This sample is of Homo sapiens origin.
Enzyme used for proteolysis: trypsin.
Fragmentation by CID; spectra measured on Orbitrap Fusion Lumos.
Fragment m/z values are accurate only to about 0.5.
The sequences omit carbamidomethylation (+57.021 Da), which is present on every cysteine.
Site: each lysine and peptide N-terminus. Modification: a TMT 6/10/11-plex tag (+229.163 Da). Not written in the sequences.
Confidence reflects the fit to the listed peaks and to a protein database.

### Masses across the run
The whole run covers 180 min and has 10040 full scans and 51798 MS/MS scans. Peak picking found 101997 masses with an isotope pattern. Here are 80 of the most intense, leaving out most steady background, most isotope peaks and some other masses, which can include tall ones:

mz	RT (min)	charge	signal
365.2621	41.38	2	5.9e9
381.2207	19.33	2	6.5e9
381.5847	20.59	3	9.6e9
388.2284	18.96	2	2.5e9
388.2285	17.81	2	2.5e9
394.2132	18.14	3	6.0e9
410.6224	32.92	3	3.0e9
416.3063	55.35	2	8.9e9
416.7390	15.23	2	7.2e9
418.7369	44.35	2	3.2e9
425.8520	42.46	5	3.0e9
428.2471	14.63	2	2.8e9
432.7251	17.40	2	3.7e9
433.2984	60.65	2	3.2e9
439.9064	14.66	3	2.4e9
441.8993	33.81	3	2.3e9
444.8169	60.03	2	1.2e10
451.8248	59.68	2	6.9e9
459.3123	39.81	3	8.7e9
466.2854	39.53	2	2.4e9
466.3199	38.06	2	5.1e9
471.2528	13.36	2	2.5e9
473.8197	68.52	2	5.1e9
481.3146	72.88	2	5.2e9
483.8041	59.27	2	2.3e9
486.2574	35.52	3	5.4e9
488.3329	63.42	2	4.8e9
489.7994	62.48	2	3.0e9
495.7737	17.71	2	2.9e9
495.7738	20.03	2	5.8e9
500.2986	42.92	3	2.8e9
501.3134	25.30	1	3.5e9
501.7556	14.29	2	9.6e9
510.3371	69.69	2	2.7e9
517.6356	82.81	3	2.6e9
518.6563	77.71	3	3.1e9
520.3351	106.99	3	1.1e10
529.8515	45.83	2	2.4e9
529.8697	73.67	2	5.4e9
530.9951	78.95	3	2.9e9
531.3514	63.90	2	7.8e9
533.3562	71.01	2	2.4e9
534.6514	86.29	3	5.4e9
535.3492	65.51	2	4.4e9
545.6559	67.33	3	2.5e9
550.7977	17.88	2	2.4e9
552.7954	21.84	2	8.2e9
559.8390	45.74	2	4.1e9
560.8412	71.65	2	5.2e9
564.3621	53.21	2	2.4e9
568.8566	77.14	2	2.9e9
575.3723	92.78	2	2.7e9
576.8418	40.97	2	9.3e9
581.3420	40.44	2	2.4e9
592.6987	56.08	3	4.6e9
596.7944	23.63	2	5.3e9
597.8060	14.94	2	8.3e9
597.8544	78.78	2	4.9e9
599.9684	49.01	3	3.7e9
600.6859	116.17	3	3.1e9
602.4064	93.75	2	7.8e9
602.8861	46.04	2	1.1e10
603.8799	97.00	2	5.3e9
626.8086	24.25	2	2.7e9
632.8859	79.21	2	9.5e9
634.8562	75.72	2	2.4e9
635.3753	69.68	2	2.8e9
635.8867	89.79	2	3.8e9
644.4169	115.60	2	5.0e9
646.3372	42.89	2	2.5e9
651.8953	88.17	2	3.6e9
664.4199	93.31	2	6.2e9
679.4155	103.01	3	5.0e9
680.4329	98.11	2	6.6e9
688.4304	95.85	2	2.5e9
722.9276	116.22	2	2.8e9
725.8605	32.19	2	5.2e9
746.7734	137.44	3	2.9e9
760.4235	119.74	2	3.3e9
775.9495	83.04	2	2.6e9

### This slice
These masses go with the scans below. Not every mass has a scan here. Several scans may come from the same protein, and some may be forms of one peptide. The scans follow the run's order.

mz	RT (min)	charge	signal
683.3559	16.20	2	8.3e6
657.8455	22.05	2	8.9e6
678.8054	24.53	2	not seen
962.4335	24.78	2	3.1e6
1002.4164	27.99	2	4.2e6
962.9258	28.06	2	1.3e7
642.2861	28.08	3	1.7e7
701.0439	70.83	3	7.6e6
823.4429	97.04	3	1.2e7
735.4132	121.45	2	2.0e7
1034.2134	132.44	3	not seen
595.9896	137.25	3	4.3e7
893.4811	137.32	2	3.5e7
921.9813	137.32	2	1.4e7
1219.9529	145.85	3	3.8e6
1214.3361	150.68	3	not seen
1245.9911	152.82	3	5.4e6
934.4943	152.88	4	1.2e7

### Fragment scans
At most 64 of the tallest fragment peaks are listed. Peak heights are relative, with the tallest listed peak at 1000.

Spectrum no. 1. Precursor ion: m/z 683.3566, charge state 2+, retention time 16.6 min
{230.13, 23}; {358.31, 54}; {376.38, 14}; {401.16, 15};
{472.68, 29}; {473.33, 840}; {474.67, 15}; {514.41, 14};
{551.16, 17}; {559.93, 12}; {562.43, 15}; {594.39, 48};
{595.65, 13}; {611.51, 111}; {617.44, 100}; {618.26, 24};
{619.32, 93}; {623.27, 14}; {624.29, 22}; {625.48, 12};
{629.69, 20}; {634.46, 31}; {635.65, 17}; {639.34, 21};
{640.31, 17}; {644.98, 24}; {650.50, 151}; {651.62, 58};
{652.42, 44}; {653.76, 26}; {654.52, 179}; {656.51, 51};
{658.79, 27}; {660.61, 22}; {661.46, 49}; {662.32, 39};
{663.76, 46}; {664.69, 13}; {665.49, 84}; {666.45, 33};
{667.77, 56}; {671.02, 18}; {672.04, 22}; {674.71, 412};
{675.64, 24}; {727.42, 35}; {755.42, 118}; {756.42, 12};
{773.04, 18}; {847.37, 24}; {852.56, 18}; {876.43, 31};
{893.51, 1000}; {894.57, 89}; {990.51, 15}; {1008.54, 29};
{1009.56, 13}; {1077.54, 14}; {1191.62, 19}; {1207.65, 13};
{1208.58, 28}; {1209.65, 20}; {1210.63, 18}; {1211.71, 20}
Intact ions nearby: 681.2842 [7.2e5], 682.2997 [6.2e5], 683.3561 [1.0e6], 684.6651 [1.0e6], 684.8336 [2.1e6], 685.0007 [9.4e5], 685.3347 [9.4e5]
Assignment: QDPNAPPQNR
Confidence: very high
Alternative assignments: none in contention
Explained peaks:
mz,ion
893.51,y8
473.33,b2
674.71,precursor-H2O++
755.42,b5
611.51,y5
894.57,y8 M+1
665.49,y6-NH3
358.31,b1
656.51,a4
594.39,y5-NH3
727.42,a5
876.43,y8-NH3
1008.54,y9
1191.62,b9
1009.56,y9 M+1
756.42,b5 M+1

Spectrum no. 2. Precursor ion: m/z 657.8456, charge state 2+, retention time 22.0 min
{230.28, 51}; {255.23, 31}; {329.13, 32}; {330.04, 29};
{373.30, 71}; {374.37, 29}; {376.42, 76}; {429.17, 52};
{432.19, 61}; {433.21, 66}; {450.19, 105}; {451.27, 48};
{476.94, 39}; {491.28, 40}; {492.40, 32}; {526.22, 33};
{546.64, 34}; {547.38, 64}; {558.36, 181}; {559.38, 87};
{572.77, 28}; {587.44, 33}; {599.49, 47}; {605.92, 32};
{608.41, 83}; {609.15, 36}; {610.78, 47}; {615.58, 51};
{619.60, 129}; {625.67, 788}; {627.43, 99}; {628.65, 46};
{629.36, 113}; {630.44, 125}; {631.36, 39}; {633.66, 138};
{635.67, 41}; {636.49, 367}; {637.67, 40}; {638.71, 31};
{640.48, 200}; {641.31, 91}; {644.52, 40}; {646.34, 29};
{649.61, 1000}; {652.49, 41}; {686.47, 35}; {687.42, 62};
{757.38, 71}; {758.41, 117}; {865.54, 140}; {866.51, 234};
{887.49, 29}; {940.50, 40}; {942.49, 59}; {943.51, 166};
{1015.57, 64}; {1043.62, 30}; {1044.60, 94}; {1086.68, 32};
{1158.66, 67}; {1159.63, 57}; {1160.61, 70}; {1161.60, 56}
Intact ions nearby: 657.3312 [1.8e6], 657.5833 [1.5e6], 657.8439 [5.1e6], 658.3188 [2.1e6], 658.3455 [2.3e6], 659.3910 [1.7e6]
Assignment: AQEAPSETPR
Confidence: very high
Alternative assignments: none in contention
Explained peaks:
mz,ion
558.36,b3
629.36,b4
559.38,b3 M+1
757.38,y7
373.30,y3
1015.57,a8
942.49,b7
429.17,b2
686.47,y6
255.23,y2-NH3
1043.62,b8

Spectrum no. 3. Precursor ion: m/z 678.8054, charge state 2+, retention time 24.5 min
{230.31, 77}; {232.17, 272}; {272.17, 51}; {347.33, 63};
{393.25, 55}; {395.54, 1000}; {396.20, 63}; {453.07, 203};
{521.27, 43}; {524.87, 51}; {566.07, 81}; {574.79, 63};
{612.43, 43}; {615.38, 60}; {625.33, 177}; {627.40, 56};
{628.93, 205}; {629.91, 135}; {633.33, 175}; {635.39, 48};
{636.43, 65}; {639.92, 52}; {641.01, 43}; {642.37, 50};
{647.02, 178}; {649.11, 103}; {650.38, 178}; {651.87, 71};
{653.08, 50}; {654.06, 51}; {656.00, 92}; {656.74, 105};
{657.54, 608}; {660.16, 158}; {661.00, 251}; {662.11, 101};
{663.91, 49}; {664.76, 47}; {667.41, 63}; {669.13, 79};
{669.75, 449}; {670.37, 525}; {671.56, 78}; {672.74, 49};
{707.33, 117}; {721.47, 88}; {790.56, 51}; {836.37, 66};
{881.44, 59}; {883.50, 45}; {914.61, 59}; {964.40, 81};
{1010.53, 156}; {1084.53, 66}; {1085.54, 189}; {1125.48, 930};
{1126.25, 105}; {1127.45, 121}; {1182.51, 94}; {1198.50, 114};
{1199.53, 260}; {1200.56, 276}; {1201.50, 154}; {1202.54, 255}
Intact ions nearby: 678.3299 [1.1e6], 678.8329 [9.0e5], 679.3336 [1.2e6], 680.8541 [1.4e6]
Assignment: YQEACEN[+0.9840]GR
Confidence: very high
Alternative assignments: none in contention
Explained peaks:
mz,ion
1125.48,b7
669.75,precursor-H2O++
232.17,y2
650.38,b3
633.33,b3-NH3
1010.53,b6
707.33,y6
1182.51,b8
721.47,b4
964.40,y8
836.37,y7
347.33,y3
881.44,b5
393.25,b1
521.27,b2

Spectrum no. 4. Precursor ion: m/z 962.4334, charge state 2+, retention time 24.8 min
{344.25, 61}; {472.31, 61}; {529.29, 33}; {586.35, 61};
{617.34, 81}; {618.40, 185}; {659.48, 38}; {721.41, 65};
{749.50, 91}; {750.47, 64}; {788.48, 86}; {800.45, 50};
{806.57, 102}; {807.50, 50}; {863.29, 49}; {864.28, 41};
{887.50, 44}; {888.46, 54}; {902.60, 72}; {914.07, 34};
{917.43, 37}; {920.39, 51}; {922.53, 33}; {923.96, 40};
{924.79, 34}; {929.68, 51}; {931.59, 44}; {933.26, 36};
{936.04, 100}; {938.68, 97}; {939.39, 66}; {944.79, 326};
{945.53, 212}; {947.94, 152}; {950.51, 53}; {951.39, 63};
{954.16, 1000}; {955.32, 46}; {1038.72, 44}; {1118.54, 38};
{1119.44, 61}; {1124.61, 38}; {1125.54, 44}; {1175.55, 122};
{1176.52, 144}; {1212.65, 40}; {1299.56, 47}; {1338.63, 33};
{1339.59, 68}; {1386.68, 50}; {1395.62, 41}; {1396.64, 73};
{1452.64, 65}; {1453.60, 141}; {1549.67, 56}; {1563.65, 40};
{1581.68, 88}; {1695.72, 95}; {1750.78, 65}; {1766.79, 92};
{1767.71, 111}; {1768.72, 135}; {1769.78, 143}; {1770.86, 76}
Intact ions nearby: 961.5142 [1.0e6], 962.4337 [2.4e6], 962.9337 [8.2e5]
Assignment: NQGGYGGSSSSSSYGSGR
Confidence: very high
Alternative assignments: none in contention
Explained peaks:
mz,ion
1175.55,y13
806.57,b6
749.50,b5
788.48,b6-H2O
721.41,a5
1452.64,y16
344.25,b1
472.31,b2
586.35,b4
950.51,b8
800.45,y8
807.50,b6 M+1
887.50,y9
1395.62,y15
1563.65,y17-NH3
1118.54,y12
1124.61,b10
922.53,a8
529.29,b3
1338.63,y14

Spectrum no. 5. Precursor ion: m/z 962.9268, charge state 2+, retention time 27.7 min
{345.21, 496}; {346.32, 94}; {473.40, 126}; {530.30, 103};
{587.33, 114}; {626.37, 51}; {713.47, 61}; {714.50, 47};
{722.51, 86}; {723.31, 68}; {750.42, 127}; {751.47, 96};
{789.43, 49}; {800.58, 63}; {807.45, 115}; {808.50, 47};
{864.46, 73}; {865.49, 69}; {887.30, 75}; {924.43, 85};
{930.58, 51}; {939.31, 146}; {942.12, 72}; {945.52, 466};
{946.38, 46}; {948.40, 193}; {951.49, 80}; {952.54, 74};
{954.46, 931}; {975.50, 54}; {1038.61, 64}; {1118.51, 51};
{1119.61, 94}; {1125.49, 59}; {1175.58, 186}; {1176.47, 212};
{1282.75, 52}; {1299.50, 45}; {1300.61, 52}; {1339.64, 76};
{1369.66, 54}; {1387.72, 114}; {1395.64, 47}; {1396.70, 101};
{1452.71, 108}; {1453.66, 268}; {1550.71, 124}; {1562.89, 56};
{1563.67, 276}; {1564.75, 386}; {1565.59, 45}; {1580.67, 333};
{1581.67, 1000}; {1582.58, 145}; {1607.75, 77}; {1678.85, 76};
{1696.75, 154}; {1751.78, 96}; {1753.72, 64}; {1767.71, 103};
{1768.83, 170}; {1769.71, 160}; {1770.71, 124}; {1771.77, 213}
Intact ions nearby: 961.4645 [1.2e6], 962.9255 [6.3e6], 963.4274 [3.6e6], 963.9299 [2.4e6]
Compared with scan 4, the neutral mass is about 0.99 Da heavier. Recurring here: that scan's y8, y9, y12, y13, y15 and y16.
Assignment: N[+0.9840]QGGYGGSSSSSSYGSGR
Confidence: very high
Alternative assignments: none in contention
Explained peaks:
mz,ion
345.21,b1
1580.67,y17
1563.67,y17-NH3
1175.58,y13
750.42,b5
473.40,b2
807.45,b6
587.33,b4
1452.71,y16
530.30,b3
722.51,a5
951.49,b8
887.30,y9
864.46,b7
1038.61,b9
800.58,y8
713.47,y7
1125.49,b10
1369.66,b13-NH3
1118.51,y12
626.37,y6
789.43,b6-H2O
808.50,b6 M+1
1395.64,y15
1299.50,b12

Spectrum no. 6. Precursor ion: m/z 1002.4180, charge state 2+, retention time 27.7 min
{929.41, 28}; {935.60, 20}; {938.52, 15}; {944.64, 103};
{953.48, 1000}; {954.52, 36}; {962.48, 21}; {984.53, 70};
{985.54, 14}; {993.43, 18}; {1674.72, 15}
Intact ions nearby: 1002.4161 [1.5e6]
Assignment: NQGGYGGSSSSSS[+79.9663]YGSGR
Confidence: very low
Alternative assignments: NQGGYGGSSSSS[+79.9663]SYGSGR [very low]; NQGGYGGSS[+79.9663]SSSSYGSGR [very low]; NQGGYGGS[+79.9663]SSSSSYGSGR [very low]
Too few site-determining ions to place the modification firmly.
Explained peaks for the leading candidate:
mz,ion
953.48,precursor-H3PO4++
1674.72,b16-H3PO4

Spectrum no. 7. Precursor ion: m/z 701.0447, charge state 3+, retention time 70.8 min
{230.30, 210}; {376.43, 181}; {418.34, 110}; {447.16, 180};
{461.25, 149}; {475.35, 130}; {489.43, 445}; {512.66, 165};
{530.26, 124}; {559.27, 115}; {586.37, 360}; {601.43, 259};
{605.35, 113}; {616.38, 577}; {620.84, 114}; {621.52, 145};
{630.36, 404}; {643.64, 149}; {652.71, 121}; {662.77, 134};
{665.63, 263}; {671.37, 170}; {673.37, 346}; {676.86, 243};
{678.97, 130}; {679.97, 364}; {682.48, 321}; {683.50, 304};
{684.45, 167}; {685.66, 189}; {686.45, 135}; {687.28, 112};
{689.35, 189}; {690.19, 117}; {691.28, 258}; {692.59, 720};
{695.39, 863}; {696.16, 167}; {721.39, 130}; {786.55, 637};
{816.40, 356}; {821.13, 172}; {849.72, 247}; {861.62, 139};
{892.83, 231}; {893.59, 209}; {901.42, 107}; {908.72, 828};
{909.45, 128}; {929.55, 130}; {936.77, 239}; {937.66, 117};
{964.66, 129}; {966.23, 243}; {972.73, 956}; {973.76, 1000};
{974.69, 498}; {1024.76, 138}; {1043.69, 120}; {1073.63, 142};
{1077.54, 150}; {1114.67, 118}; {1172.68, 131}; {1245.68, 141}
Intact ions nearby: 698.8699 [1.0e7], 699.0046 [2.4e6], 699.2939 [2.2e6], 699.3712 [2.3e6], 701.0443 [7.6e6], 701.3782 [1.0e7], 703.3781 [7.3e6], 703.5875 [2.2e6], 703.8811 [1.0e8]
Assignment: SSGPYGGGGQYFAKPR[+14.0157]
Confidence: high
Alternative assignments: none in contention
Explained peaks:
mz,ion
695.39,precursor-H2O+++
908.72,b14++
691.28,y11++
849.72,y14++
892.83,y15++
447.16,b8++
821.13,y13++
1077.54,b10
643.64,y3
461.25,b3
861.62,y5
1024.76,y6
662.77,y10++
475.35,b9++
721.39,b5
530.26,b10-H2O++ or a4
620.84,b11++
605.35,y8++

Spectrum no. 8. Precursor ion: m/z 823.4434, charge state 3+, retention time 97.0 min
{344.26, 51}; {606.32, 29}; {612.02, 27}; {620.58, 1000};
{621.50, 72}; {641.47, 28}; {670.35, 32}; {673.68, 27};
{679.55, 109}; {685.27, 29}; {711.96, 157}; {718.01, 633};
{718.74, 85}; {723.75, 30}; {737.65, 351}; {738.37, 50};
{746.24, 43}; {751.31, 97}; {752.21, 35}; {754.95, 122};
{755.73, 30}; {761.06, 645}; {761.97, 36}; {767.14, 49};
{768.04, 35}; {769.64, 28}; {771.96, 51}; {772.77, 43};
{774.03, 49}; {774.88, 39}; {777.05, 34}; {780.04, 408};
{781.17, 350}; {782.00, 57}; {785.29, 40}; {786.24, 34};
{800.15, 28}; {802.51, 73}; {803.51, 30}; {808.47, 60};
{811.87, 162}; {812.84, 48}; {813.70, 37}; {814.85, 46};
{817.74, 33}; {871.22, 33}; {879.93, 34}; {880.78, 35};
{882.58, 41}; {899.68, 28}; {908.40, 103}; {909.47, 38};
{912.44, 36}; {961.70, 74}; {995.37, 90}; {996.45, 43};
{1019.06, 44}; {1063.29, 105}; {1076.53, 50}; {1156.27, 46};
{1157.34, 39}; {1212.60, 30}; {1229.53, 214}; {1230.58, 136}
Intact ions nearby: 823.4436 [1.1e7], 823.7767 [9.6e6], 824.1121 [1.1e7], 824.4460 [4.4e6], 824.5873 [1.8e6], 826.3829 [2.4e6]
Assignment: NPQSILKPHSPTYNDEGL
Confidence: very high
Alternative assignments: none in contention
Explained peaks:
mz,ion
620.58,b7++
761.06,b16+++
718.01,b15+++
780.04,b17+++
737.65,b9++
1229.53,y11
1230.58,y11 M+1
754.95,b16-H2O+++
679.55,b14+++
1063.29,y17++
908.40,y8
751.31,b5-H2O
995.37,y9
961.70,b13++
344.26,b1
996.45,y9 M+1
882.58,b6
909.47,y8 M+1
752.21,b5-H2O M+1

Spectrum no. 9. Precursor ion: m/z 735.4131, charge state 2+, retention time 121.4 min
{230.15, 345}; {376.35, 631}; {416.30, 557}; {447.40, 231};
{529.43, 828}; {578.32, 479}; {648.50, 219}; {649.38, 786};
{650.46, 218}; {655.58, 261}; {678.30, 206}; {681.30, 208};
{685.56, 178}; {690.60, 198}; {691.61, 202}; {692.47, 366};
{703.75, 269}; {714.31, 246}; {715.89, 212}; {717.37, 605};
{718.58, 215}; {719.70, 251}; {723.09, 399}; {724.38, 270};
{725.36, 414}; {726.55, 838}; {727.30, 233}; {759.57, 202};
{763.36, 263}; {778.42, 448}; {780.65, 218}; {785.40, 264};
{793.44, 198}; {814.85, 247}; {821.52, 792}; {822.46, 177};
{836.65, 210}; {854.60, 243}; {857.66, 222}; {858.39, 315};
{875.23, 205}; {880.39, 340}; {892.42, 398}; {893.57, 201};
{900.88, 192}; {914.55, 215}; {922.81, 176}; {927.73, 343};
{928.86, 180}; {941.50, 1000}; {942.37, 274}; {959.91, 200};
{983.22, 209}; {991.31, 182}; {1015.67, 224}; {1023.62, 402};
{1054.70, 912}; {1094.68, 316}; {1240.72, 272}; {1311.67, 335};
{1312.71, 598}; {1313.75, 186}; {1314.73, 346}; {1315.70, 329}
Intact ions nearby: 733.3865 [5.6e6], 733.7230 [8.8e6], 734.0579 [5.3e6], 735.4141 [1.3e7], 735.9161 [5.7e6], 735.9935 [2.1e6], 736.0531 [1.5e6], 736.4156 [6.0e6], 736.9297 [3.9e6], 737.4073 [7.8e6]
Assignment: WLYEAMAK
Confidence: very high
Alternative assignments: none in contention
Explained peaks:
mz,ion
941.50,y6
1054.70,y7
726.55,precursor-H2O++
529.43,b2
821.52,b4
649.38,y4
376.35,y1
416.30,b1
578.32,y3
778.42,y5
1023.62,b6
892.42,b5
692.47,b3
1094.68,b7
942.37,y6 M+1
727.30,precursor-NH3++
447.40,y2
650.46,y4 M+1
893.57,b5 M+1
822.46,b4 M+1

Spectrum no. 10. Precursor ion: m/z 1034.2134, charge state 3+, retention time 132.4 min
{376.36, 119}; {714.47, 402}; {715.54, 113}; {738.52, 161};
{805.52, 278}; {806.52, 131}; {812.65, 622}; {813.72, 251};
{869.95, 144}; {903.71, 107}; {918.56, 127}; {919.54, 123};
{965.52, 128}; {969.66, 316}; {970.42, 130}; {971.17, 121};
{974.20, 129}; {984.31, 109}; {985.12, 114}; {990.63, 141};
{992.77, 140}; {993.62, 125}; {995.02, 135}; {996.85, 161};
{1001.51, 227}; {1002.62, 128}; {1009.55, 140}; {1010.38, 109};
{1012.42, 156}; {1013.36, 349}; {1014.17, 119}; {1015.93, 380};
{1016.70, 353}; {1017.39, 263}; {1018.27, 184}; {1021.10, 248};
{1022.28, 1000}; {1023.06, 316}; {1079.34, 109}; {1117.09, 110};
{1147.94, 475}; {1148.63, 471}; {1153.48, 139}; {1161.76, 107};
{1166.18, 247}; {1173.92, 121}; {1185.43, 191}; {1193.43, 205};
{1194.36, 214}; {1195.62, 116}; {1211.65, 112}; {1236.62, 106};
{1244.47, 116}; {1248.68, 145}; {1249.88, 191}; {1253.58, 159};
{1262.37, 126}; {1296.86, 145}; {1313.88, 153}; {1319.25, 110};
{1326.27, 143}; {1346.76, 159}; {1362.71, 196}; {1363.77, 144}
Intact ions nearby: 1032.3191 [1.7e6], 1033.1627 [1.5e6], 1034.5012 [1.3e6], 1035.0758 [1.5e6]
Assignment: WGQLPTQLDQNLLNSENLNNNSK via the M+2 peak
Confidence: moderate
Alternative assignments: WGQLPTQLDQNLLN[+0.9840]SENLNNNSK via the M+1 peak [very low]; WGQLPTQLDQN[+0.9840]LLNSENLNNNSK via the M+1 peak [very low]
Deamidation and a 13C precursor both add about 1 Da.
Explained peaks for the leading candidate:
mz,ion
812.65,b12++
1147.94,b18++
714.47,b4
969.66,b15++
805.52,y5
1193.43,y19++
1362.71,y10
1249.88,y20++
738.52,y11++
1313.88,y21++
1248.68,y9
1363.77,y10 M+1
806.52,y5 M+1
918.56,y6
376.36,y1
715.54,b4 M+1
1161.76,y8

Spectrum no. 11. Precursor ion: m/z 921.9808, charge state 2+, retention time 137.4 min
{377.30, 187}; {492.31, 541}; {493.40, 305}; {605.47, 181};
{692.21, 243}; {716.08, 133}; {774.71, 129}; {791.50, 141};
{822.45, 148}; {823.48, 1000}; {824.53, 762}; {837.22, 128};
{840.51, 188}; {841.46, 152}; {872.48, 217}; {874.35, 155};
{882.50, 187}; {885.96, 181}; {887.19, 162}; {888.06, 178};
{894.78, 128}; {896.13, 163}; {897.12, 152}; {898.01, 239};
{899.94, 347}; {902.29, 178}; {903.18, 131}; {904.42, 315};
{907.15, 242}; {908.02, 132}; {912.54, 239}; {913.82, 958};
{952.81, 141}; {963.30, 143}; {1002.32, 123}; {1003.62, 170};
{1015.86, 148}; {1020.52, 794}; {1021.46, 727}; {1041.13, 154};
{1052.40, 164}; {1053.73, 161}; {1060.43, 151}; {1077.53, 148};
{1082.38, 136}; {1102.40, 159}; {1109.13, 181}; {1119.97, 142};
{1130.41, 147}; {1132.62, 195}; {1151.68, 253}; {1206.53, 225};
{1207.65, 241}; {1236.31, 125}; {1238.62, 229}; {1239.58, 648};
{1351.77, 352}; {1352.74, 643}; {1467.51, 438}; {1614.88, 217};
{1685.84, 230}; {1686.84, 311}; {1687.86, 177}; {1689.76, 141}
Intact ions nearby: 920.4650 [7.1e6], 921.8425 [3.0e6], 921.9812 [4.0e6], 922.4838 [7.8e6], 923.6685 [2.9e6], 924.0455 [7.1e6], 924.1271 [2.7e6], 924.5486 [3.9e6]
Assignment: FDISVNDSVWYLR
Confidence: very high
Alternative assignments: none in contention
Explained peaks:
mz,ion
823.48,y6
913.82,precursor-NH3++
1020.52,b7
492.31,b2
1351.77,y11
1151.68,y9
1238.62,y10
1206.53,b9
377.30,b1
605.47,b3
1052.40,y8
791.50,b5

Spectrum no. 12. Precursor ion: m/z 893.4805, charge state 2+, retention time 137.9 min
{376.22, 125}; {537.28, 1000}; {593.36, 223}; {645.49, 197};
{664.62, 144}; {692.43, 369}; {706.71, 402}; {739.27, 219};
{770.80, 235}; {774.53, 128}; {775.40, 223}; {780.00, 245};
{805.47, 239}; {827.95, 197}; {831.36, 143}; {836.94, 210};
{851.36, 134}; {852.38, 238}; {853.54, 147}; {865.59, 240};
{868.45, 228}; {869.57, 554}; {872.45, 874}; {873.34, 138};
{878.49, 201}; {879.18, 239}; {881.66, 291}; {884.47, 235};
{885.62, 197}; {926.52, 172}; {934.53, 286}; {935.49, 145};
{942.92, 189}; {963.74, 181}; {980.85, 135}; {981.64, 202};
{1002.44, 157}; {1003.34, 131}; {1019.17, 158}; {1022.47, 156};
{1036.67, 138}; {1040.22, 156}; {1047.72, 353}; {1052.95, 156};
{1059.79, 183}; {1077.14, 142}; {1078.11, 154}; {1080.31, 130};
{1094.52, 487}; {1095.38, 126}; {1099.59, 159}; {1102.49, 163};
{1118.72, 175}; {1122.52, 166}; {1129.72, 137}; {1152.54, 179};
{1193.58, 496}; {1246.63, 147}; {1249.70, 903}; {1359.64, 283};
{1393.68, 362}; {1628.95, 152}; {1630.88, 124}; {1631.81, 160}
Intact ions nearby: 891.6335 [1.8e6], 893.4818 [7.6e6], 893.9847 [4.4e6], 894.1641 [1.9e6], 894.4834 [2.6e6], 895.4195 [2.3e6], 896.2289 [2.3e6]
Assignment: YSLVLELSDSGAFR
Confidence: very high
Alternative assignments: none in contention
Explained peaks:
mz,ion
537.28,y5
1249.70,b9
1193.58,y11
1094.52,y10
692.43,b4
1393.68,y13
1047.72,b7
934.53,b6
805.47,b5
852.38,y8
884.47,precursor-H2O++
593.36,b3
739.27,y7
853.54,y8 M+1
935.49,b6 M+1
1095.38,y10 M+1
376.22,y3-NH3

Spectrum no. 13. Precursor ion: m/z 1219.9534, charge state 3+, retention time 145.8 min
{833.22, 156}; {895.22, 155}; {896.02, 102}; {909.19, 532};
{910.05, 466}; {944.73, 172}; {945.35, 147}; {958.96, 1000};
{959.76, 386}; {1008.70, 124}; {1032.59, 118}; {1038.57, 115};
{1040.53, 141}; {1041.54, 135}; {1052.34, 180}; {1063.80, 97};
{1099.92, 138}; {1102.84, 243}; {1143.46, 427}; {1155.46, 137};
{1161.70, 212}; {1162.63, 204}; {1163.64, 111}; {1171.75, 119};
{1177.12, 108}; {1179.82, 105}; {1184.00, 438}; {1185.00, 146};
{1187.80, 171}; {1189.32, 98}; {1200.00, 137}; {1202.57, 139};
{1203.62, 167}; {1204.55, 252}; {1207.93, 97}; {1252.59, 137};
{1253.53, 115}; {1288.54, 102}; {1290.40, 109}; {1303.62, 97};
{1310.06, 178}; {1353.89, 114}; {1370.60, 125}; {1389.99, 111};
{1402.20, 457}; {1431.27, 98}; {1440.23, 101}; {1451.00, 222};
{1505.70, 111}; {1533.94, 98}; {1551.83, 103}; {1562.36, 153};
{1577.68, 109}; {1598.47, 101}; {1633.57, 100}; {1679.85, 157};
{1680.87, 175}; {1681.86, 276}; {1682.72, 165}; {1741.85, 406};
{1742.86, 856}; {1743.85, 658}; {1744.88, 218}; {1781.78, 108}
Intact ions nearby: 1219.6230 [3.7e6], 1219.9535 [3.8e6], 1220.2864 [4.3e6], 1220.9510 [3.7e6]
Assignment: no reliable match

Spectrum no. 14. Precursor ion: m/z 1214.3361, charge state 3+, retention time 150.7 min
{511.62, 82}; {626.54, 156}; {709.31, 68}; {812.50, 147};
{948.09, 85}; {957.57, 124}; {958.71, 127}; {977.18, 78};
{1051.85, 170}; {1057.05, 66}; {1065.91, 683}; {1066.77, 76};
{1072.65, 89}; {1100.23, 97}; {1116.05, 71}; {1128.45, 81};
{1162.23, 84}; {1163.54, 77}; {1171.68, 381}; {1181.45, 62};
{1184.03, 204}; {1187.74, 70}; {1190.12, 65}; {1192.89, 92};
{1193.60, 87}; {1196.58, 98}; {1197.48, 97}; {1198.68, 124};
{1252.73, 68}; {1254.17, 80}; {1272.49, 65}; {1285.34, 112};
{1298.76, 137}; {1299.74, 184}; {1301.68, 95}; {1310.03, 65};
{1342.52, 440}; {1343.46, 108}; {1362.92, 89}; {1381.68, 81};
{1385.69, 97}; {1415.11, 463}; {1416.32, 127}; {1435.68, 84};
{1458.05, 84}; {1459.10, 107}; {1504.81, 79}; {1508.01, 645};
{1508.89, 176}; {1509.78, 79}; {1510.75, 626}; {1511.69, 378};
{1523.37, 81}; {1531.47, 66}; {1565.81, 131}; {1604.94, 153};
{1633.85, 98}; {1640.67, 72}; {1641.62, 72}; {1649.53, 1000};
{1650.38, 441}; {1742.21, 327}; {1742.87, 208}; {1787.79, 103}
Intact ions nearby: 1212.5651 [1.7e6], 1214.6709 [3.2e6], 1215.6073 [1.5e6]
Assignment: LPADVSPINYSLCLKPDLLDFTFEGK via the M+1 peak
Confidence: high
Alternative assignments: LPADVSPIN[+0.9840]YSLCLKPDLLDFTFEGK [very low]
Deamidation and a 13C precursor both add about 1 Da.
Explained peaks for the leading candidate:
mz,ion
1649.53,y25++
1065.91,b15++
1508.01,y22++
1510.75,y11
1415.11,y20++
1342.52,b20++
1511.69,y11 M+1
1299.74,b10
626.54,b4
812.50,b6
1298.76,y9
1565.81,y23++
957.57,y6
1100.23,y25+++
1072.65,y7
1162.23,y16-H2O++
709.31,y4
1252.73,y17++
1310.03,y18++

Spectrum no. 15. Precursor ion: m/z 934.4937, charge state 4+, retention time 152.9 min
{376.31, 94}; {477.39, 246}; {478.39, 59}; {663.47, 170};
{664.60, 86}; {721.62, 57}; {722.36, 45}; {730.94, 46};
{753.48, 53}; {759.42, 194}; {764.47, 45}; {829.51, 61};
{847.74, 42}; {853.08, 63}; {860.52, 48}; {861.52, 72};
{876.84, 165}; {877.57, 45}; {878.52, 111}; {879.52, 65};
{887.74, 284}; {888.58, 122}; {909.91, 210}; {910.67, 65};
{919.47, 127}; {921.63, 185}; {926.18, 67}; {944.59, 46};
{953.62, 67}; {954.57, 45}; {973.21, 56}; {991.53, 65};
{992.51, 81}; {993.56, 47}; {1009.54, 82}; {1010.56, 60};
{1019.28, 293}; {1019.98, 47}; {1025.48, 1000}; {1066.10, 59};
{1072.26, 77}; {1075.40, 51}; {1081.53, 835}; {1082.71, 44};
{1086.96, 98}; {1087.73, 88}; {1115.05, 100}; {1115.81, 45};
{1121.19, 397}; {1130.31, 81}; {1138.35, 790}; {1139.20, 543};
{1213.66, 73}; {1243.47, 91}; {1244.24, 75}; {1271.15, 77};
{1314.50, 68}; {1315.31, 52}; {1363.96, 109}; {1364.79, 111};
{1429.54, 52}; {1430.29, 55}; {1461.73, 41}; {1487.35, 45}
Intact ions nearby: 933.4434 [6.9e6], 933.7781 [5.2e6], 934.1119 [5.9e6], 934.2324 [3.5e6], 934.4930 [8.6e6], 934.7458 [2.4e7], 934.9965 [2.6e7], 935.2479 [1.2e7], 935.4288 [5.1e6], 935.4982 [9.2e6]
Assignment: NAATEDLWESLENASGKPIAAVMNTWTK
Confidence: very high
Alternative assignments: none in contention
Explained peaks:
mz,ion
1138.35,b17++
887.74,b14++
477.39,y2
759.42,y17+++
663.47,y3
878.52,y5
1363.96,b22++
376.31,y1
1243.47,b19++
664.60,y3 M+1
1009.54,y6
992.51,y6-NH3
861.52,y5-NH3
991.53,y6-H2O
879.52,y5 M+1
1010.56,y6 M+1
478.39,y2 M+1
860.52,y5-H2O
993.56,y6-NH3 M+1
944.59,b7
764.47,y4

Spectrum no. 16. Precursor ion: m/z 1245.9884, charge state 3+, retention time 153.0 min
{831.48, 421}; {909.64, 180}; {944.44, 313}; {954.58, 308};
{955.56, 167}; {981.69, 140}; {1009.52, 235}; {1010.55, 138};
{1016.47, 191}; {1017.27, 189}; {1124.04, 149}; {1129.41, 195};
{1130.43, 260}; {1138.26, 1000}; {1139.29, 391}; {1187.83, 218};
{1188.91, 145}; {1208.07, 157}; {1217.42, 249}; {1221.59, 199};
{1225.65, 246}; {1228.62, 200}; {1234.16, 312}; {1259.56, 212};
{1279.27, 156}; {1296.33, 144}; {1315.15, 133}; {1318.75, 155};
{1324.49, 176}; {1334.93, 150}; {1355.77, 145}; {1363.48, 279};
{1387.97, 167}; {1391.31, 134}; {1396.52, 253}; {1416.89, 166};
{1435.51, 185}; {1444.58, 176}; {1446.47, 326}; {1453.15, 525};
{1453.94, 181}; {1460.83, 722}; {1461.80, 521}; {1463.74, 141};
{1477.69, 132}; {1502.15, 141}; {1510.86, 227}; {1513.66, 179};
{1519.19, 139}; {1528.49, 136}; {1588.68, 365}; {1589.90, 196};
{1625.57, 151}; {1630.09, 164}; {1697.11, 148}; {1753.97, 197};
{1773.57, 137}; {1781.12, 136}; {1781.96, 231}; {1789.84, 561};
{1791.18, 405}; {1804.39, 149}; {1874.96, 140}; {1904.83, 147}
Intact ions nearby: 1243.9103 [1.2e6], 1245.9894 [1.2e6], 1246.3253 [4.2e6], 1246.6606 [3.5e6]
Against scan 15, this peptide measures about 1.00 Da heavier. The peaks in common include that scan's b7, b17++ and y6.
Assignment: NAATEDLWESLEN[+0.9840]ASGKPIAAVMNTWTK
Confidence: moderate
Alternative assignments: NAATEDLWESLENASGKPIAAVMN[+0.9840]TWTK [very low]
Too few site-determining ions to place the modification firmly.
Explained peaks for the leading candidate:
mz,ion
1138.26,b17++
1460.83,y11
1453.15,y22++
1461.80,y11 M+1
831.48,b6
1588.68,b12
944.44,b7
1130.43,b8
1009.52,y6
1510.86,y23++
1259.56,b9
909.64,y12++
1279.27,b20++
1697.11,y27++
981.69,y14++
1874.96,y13
1010.55,y6 M+1
1315.15,b21++
1477.69,b24-H2O++

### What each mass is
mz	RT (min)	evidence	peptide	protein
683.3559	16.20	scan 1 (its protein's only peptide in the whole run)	QDPNAPPQNR	TAF5 (rests on one peptide)
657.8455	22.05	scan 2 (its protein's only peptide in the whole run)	AQEAPSETPR	ZNF646 (rests on one peptide)
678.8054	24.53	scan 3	YQEACEN[+0.9840]GR	ERCC2
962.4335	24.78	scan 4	NQGGYGGSSSSSSYGSGR	HNRNPA1 (or a close relative)
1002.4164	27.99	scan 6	NQGGYGGSSSSSS[+79.9663]YGSGR (only a guess)	HNRNPA1 (or a close relative), if the peptide is right
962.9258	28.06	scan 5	N[+0.9840]QGGYGGSSSSSSYGSGR	HNRNPA1 (or a close relative)
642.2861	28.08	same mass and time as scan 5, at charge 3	N[+0.9840]QGGYGGSSSSSSYGSGR	HNRNPA1 (or a close relative)
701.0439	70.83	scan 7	SSGPYGGGGQYFAKPR[+14.0157]	HNRNPA1
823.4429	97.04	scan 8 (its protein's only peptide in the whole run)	NPQSILKPHSPTYNDEGL	UQCC1 (rests on one peptide)
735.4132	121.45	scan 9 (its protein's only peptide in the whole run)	WLYEAMAK	SMPD1 (rests on one peptide)
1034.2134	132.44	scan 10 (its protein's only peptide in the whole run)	WGQLPTQLDQNLLNSENLNNNSK via the M+2 peak (uncertain)	SSH1 (rests on one peptide)
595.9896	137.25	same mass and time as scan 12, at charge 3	YSLVLELSDSGAFR	APMAP
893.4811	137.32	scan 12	YSLVLELSDSGAFR	APMAP
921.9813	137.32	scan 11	FDISVNDSVWYLR	CERT1
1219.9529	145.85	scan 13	unknown	-
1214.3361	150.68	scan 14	LPADVSPINYSLCLKPDLLDFTFEGK via the M+1 peak	NPEPPS
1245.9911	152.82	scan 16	NAATEDLWESLEN[+0.9840]ASGKPIAAVMNTWTK (site uncertain)	NPEPPS
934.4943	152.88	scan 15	NAATEDLWESLENASGKPIAAVMNTWTK	NPEPPS

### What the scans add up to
- Scans 4, 5 and 7: 2 peptides of Heterogeneous nuclear ribonucleoprotein A1 (HNRNPA1, P09651). These scans cover residues 337-370 of its 372 residues. 1 of the peptides could also come from a close relative. Scan 6 may belong here too.
- Scans 14, 15 and 16: 2 peptides of Puromycin-sensitive aminopeptidase (NPEPPS, P55786). These scans cover residues 54-79 and 472-499 of its 919 residues.